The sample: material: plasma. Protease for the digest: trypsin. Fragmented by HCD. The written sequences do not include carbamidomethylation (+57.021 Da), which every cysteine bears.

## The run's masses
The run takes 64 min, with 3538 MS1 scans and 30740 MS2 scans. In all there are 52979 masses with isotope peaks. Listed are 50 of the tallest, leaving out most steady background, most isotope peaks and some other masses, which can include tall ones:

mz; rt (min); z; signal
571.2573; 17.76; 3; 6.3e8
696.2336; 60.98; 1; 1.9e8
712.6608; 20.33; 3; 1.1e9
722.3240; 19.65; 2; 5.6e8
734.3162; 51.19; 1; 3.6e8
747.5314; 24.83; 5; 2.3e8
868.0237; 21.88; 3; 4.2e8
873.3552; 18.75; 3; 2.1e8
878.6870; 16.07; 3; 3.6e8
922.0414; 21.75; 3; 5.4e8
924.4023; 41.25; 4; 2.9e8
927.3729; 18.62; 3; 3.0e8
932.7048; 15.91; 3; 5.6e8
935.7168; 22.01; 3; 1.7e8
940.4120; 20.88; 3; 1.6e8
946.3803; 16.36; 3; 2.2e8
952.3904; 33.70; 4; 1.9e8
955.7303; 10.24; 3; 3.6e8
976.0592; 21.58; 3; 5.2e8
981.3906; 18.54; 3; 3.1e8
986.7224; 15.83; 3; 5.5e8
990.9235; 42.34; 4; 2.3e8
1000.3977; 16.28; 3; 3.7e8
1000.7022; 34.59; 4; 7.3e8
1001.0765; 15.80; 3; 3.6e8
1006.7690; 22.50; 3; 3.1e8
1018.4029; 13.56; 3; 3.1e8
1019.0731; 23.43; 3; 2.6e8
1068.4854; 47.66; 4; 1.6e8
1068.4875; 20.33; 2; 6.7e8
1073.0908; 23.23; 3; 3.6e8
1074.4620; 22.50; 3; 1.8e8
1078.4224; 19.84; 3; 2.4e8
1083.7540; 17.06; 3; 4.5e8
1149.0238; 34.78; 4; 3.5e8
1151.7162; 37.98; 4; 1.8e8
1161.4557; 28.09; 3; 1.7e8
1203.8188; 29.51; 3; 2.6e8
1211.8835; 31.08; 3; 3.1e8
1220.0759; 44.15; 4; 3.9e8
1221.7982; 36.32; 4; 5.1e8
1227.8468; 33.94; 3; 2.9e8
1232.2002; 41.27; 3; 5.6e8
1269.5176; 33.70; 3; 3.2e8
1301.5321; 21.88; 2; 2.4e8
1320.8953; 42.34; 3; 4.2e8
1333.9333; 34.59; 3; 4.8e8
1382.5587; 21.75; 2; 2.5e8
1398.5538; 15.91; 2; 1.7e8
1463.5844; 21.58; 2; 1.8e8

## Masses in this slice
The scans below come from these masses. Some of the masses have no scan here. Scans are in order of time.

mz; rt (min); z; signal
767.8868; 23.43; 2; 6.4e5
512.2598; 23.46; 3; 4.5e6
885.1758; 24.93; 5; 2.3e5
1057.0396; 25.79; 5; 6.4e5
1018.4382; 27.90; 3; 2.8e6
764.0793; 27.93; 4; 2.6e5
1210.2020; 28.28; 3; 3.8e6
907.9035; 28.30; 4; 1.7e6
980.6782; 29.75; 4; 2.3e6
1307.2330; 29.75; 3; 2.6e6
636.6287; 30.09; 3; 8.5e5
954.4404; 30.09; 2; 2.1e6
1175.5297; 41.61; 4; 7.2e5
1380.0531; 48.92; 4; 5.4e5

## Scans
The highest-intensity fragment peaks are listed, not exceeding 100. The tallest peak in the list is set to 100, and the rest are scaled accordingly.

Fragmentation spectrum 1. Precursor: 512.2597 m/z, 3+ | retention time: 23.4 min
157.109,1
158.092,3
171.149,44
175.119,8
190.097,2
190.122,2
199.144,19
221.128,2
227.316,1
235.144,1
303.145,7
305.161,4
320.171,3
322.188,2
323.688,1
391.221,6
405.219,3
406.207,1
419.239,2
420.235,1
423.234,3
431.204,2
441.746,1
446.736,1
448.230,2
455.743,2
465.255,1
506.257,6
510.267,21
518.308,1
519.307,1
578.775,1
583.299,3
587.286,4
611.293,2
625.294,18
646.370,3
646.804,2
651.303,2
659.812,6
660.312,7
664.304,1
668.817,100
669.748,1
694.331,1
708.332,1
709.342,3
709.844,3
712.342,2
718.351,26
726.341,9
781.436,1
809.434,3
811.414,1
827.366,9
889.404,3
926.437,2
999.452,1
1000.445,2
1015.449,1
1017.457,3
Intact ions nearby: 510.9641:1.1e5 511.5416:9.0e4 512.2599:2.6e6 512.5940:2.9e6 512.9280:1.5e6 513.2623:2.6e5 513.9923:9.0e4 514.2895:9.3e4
Call: VVYRQYTDSTFR
Probability: 0.99
Next best: none found
Explained peaks: y1-H2O+ 157.109, y1-NH3+ 158.092, a2+ 171.149, y1+ 175.119, b2+ 199.144, y2-NH3+ 305.161, YR internal 320.171, y2+ 322.188, b5++ 323.688, b6++ 405.219, y3-NH3+ 406.207, VYR internal 419.239, y3+ 423.234, b7-H2O++ 446.736, YRQ internal 448.230, b7++ 455.743, precursor-H2O+++ 506.257, y4+ 510.267, b4+ 518.308, y9-NH3++ 578.775, y9++ 587.286, YRQY internal 611.293, y5+ 625.294, b5+ 646.370, y10-H2O++ 659.812, y10-H2O++ isotope 660.312, y10++ 668.817, y6-H2O+ 708.332, y11-H2O++ 709.342, y11-NH3++ 709.844, y11++ 718.351, y6+ 726.341, a6+ 781.436, b6+ 809.434, y7+ 889.404, y8-H2O+ 999.452, y8-NH3+ 1000.445, y8+ 1017.457

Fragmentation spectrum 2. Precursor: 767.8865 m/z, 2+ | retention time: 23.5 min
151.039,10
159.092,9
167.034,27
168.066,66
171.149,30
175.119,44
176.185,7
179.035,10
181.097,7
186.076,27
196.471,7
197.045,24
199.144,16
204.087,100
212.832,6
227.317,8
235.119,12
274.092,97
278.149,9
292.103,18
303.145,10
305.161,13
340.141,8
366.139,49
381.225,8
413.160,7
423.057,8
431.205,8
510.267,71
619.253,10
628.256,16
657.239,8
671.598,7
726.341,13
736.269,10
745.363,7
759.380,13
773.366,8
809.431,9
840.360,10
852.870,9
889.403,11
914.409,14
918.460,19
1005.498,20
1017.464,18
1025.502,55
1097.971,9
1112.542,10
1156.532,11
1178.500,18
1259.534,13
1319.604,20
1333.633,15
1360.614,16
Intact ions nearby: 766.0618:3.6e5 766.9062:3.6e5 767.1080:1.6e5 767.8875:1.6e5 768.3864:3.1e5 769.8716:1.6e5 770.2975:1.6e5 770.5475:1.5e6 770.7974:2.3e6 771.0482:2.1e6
Same neutral mass as scan 1, at another charge and at about the same time. Shared peaks include that scan's b2+, b6+, y1+, y4+, y6+, y7+ and y8+.
Call: VVYRQYTDSTFR
Probability: 0.99
Next best: none found
Explained peaks: a2+ 171.149, y1+ 175.119, b2+ 199.144, y2-NH3+ 305.161, y4+ 510.267, y6+ 726.341, precursor-NH3++ 759.380, b6+ 809.431, y7+ 889.403, y8+ 1017.464, b8+ 1025.502, b9+ 1112.542, y9-NH3+ 1156.532, y10-NH3+ 1319.604

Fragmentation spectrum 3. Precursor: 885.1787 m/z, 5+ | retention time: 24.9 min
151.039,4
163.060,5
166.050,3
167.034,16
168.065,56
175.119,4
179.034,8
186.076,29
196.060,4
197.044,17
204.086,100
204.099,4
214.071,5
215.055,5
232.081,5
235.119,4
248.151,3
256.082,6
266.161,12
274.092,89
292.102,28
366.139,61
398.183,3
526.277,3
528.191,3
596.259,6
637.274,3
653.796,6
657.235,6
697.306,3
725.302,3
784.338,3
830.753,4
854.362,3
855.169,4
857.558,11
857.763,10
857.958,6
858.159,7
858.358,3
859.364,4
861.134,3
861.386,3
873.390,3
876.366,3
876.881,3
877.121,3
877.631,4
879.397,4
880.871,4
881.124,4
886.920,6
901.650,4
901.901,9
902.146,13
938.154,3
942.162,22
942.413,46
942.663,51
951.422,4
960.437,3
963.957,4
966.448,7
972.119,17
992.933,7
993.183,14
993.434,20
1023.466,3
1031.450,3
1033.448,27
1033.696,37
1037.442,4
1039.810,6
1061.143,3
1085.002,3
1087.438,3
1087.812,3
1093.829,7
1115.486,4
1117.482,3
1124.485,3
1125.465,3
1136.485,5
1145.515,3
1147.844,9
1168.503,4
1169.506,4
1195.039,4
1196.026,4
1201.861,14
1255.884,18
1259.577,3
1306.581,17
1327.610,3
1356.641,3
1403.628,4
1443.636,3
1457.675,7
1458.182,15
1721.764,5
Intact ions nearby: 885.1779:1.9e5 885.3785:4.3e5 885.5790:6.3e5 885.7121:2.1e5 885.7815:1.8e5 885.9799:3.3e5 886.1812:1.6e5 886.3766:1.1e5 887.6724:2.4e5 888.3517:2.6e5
Call: YPHKPEINSTTHPGADLQENFCR with an N-glycan of composition HexNAc3Hex5NeuAc1 (+1710.598 Da); the site is not settled
Probability: 0.90
Next best: none found
Explained peaks: ox HexNAc-2H2O 168.065, y1+ 175.119, ox HexNAc-H2O 186.076, ox HexNAc 204.086, PH internal 235.119, HK internal 266.161, ox NeuAc-H2O 274.092, ox NeuAc 292.102, ox HexHexNAc 366.139, b3+ 398.183, b4+ 526.277, ox Hex2HexNAc 528.191, y4+ 596.259, y11++ 653.796, ox HexHexNAcNeuAc 657.235, y5+ 725.302, Y4++++ 861.134, Y4++++ isotope 861.386, Y5++++ 901.650, Y5++++ isotope 901.901, Y5++++ 2nd isotope 902.146, y7+ 966.448, Y1+++ 972.119, Y2+++ 1039.810, Y3+++ 1093.829, Y4+++ 1147.844, Y5+++ 1201.861, y11+ 1306.581, y12+ 1443.636, Y1++ 1457.675, Y1++ isotope 1458.182

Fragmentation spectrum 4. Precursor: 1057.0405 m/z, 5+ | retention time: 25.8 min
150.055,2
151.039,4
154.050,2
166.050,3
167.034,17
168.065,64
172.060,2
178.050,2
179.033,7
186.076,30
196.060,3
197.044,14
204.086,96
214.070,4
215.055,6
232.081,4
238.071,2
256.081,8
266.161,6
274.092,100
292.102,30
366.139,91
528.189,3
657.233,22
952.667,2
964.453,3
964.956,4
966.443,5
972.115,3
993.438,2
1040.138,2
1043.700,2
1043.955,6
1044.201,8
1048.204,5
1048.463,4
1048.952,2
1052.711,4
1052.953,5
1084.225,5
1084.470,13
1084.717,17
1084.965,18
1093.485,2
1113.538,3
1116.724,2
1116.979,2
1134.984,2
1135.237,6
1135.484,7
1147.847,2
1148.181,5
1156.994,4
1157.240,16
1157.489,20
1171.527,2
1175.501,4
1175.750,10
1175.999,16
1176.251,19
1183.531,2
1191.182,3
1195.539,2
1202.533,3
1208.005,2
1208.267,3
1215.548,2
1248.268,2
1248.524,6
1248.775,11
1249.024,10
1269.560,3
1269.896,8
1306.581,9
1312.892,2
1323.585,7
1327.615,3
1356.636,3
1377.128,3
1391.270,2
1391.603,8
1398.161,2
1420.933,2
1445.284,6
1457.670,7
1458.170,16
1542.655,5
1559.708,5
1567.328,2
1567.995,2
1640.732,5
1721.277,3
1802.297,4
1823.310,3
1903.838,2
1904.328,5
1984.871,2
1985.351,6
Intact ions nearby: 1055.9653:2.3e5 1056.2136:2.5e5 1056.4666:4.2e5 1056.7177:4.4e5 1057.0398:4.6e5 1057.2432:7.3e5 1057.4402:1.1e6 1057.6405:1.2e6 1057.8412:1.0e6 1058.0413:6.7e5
Call: no confident match

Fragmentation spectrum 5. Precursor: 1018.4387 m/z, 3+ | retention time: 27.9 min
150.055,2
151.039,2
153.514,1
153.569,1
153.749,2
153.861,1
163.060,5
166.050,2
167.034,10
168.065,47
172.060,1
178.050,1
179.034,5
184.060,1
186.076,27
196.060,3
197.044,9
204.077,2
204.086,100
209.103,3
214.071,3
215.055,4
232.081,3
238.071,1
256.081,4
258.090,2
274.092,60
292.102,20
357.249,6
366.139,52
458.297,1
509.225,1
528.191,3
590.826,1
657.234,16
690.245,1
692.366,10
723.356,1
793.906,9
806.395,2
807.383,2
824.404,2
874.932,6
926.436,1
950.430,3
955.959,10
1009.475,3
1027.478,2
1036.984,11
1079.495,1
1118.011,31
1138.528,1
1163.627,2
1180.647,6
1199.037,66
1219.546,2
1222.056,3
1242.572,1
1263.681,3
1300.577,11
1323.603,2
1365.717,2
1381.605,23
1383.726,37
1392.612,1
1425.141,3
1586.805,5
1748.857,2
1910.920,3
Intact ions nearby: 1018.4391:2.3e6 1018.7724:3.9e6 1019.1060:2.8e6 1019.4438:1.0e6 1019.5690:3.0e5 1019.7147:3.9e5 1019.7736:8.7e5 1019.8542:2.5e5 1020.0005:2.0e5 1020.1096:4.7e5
Call: HAN(HexNAc3Hex6NeuAc1)WTLTPLK
Probability: 0.90
Next best: none found
Explained peaks: ox HexNAc-2H2O 168.065, ox HexNAc-H2O 186.076, ox HexNAc 204.086, b2+ 209.103, ox NeuAc-H2O 274.092, ox NeuAc 292.102, y3+ 357.249, ox HexHexNAc 366.139, y4+ 458.297, b4+ 509.225, ox Hex2HexNAc 528.191, Y0++ 590.826, ox HexHexNAcNeuAc 657.234, Y1++ 692.366, b6+ 723.356, Y2++ 793.906, b7-H2O+ 806.395, b7-NH3+ 807.383, b7+ 824.404, Y3++ 874.932, Y4++ 955.959, Y5++ 1036.984, Y0+ 1180.647, Y1+ 1383.726, Y2+ 1586.805, Y3+ 1748.857, Y4+ 1910.920

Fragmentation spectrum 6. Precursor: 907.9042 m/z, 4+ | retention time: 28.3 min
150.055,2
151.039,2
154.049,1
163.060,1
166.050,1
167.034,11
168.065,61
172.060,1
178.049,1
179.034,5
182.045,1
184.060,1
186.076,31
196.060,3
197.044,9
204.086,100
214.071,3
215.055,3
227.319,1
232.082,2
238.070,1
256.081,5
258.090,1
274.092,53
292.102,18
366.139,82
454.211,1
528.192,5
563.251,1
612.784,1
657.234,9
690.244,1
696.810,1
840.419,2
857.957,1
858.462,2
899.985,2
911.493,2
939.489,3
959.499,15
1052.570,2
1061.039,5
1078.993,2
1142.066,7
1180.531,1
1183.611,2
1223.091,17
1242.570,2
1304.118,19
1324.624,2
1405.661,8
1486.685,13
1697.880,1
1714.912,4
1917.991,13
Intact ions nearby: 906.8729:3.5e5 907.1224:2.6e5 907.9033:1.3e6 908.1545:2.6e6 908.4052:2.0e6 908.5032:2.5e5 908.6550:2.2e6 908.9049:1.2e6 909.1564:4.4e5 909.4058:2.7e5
Call: LGTSLSSGHVLMN(HexNAc4Hex5NeuAc1)GTLK
Probability: 0.90
Next best: none found
Explained peaks: ox HexNAc-2H2O 168.065, ox HexNAc-H2O 186.076, ox HexNAc 204.086, ox NeuAc-H2O 274.092, ox NeuAc 292.102, ox HexHexNAc 366.139, ox Hex2HexNAc 528.192, ox HexHexNAcNeuAc 657.234, b9+ 840.419, Y0++ 857.957, y8-NH3+ 858.462, a10+ 911.493, b10+ 939.489, Y1++ 959.499, b11+ 1052.570, Y2++ 1061.039, Y3++ 1142.066, b12+ 1183.611, Y4++ 1223.091, Y5++ 1304.118, Y0+ 1714.912, Y1+ 1917.991

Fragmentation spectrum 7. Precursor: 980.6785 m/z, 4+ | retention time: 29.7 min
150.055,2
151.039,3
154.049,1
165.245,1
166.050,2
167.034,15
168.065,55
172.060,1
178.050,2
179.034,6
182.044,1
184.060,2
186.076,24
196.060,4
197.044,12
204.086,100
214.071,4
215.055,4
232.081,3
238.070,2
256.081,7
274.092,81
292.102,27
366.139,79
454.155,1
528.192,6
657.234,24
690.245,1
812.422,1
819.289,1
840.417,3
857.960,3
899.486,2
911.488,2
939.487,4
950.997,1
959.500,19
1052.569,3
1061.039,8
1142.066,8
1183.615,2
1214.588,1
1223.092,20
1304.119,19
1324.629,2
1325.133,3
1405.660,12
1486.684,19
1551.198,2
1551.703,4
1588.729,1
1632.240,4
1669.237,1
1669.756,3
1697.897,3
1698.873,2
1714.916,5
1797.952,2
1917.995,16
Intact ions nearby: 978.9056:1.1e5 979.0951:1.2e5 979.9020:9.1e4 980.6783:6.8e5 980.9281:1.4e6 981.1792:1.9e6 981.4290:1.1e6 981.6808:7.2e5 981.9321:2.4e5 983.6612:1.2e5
Call: LGTSLSSGHVLMN(HexNAc4Hex5NeuAc2)GTLK
Probability: 0.90
Next best: none found
Explained peaks: ox HexNAc-2H2O 168.065, ox HexNAc-H2O 186.076, ox HexNAc 204.086, ox NeuAc-H2O 274.092, ox NeuAc 292.102, ox HexHexNAc 366.139, ox Hex2HexNAc 528.192, ox HexHexNAcNeuAc 657.234, a9+ 812.422, b9+ 840.417, Y0++ 857.960, b10+ 939.487, Y1++ 959.500, b11+ 1052.569, Y2++ 1061.039, Y3++ 1142.066, b12+ 1183.615, Y4++ 1223.092, Y5++ 1304.119, Y0+ 1714.916, Y1+ 1917.995

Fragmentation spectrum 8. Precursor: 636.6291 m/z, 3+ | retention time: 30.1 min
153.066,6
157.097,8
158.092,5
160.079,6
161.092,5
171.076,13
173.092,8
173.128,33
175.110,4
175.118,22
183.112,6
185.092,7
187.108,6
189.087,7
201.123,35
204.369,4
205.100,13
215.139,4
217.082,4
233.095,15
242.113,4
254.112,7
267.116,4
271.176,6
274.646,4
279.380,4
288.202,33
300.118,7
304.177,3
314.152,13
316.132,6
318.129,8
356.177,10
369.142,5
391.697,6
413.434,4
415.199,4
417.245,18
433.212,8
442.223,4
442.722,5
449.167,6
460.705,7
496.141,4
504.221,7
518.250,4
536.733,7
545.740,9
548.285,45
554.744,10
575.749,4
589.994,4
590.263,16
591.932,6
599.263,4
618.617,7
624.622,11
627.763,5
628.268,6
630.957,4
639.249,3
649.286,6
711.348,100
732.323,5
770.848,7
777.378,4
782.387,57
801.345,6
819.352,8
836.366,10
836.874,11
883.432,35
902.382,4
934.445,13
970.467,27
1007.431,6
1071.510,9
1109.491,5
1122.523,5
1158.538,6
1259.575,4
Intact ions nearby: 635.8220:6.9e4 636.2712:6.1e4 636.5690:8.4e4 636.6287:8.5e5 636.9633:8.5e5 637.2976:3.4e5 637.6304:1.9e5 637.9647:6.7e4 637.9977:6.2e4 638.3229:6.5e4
Call: VTMTTDTSTSTAYMELR
Probability: 0.99
Next best: none found
Explained peaks: y1-NH3+ 158.092, TS-CO internal 161.092, TS-H2O internal 171.076, TA internal 173.092, a2+ 173.128, y1+ 175.118, b2-H2O+ 183.112, TS internal 189.087, b2+ 201.123, TM-CO internal 205.100, TD internal 217.082, TM internal 233.095, y2-NH3+ 271.176, y4++ 274.646, y2+ 288.202, TTD-H2O internal 300.118, b3-H2O+ 314.152, TTD internal 318.129, y5++ 356.177, y6++ 391.697, b4-H2O+ 415.199, y3+ 417.245, b4+ 433.212, y7++ 442.223, MTTD internal 449.167, y4+ 548.285, precursor-NH3+++ 630.957, b6+ 649.286, y5+ 711.348, b7-H2O+ 732.323, y6+ 782.387, b8-H2O+ 819.352, y7+ 883.432, y8+ 970.467, b10-H2O+ 1007.431, y9+ 1071.510, y10+ 1158.538

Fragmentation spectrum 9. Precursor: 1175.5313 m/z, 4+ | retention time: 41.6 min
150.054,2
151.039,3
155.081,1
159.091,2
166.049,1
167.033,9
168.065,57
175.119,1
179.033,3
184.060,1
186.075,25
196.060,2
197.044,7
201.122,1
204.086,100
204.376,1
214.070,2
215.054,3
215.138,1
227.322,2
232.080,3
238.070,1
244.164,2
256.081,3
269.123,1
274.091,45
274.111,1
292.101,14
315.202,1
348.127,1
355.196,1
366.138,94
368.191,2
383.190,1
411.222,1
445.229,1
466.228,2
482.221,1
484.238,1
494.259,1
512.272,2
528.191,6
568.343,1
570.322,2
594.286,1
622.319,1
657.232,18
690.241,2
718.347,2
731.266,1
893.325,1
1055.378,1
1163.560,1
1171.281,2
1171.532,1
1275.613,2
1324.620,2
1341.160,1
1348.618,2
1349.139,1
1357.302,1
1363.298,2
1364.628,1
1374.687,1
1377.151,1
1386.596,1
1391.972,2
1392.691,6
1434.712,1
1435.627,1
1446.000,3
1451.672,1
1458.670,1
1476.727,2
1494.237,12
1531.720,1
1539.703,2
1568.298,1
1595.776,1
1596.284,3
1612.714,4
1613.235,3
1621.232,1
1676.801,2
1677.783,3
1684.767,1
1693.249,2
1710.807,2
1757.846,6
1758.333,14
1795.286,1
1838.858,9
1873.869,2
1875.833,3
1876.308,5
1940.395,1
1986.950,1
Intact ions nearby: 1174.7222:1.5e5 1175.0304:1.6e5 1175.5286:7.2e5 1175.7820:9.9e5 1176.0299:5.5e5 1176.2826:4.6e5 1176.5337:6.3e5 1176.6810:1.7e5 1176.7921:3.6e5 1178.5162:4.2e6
Call: N(HexNAc4Hex5NeuAc1)ATVLIWIYGGGFQTGTSSLHVYDGK picked at isotope +1
Probability: 0.90
Next best: none found
Explained peaks: Imm-W 159.091, ox HexNAc-2H2O 168.065, ox HexNAc-H2O 186.075, TV internal 201.122, ox HexNAc 204.086, b3-H2O+ 269.123, ox NeuAc-H2O 274.091, ox NeuAc 292.101, ox HexHexNAc 366.138, b4-H2O+ 368.191, y4+ 482.221, ox Hex2HexNAc 528.191, ox HexHexNAcNeuAc 657.232, y6+ 718.347, y11+ 1163.560, y13-H2O+ 1374.687, y13+ 1392.691, Y1++ 1494.237, Y2++ 1595.776, Y2++ isotope 1596.284, Y3++ 1676.801, y17+ 1710.807, Y4++ 1757.846, Y4++ isotope 1758.333, Y5++ 1838.858, y18+ 1873.869, y19+ 1986.950

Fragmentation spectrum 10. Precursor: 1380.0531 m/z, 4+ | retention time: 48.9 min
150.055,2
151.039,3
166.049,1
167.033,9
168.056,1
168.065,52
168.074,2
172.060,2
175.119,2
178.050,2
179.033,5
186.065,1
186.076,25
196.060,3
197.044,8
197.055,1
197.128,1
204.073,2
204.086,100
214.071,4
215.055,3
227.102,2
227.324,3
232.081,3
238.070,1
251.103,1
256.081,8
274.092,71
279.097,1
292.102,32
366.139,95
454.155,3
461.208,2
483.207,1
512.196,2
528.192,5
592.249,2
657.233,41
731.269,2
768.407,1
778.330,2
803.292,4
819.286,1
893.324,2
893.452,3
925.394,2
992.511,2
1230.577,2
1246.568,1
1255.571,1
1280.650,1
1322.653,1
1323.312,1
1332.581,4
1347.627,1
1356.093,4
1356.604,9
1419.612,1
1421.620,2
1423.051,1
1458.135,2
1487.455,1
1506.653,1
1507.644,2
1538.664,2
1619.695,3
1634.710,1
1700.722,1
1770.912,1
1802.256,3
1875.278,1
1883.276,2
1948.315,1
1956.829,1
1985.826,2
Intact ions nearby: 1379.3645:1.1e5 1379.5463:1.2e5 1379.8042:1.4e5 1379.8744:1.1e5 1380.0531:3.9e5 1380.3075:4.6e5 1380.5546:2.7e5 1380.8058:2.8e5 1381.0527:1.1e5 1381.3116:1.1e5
Call: QLEEFLN(HexNAc5Hex6Fuc1NeuAc3)QSSPFYFWMNGDR picked at isotope +2
Probability: 0.90
Next best: none found
Explained peaks: ox HexNAc-2H2O 168.065, y1+ 175.119, ox HexNAc-H2O 186.076, ox HexNAc 204.086, ox NeuAc-H2O 274.092, ox NeuAc 292.102, ox HexHexNAc 366.139, y4+ 461.208, b4-NH3+ 483.207, ox HexHexNAcFuc 512.196, ox Hex2HexNAc 528.192, y5+ 592.249, ox HexHexNAcNeuAc 657.233, y6+ 778.330, y7+ 925.394, y10+ 1332.581, Y1++ 1356.093, Y1++ isotope 1356.604, y11+ 1419.612, y12+ 1506.653, y12+ isotope 1507.644, Y3++ 1538.664, Y4++ 1619.695, y13+ 1634.710, Y5++ 1700.722

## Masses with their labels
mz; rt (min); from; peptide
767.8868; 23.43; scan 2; VVYRQYTDSTFR
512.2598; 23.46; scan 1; VVYRQYTDSTFR
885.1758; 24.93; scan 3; YPHKPEINSTTHPGADLQENFCR + an N-glycan of composition HexNAc3Hex5NeuAc1 (+1710.598 Da) (site open)
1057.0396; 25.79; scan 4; not assigned
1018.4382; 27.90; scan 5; HAN(HexNAc3Hex6NeuAc1)WTLTPLK
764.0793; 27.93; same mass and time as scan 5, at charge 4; HAN(HexNAc3Hex6NeuAc1)WTLTPLK
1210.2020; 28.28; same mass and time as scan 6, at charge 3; LGTSLSSGHVLMN(HexNAc4Hex5NeuAc1)GTLK
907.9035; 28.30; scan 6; LGTSLSSGHVLMN(HexNAc4Hex5NeuAc1)GTLK
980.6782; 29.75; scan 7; LGTSLSSGHVLMN(HexNAc4Hex5NeuAc2)GTLK
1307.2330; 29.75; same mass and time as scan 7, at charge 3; LGTSLSSGHVLMN(HexNAc4Hex5NeuAc2)GTLK
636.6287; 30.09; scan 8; VTMTTDTSTSTAYMELR
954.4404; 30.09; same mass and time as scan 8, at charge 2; VTMTTDTSTSTAYMELR
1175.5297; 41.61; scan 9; N(HexNAc4Hex5NeuAc1)ATVLIWIYGGGFQTGTSSLHVYDGK picked at isotope +1
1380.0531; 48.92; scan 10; QLEEFLN(HexNAc5Hex6Fuc1NeuAc3)QSSPFYFWMNGDR picked at isotope +2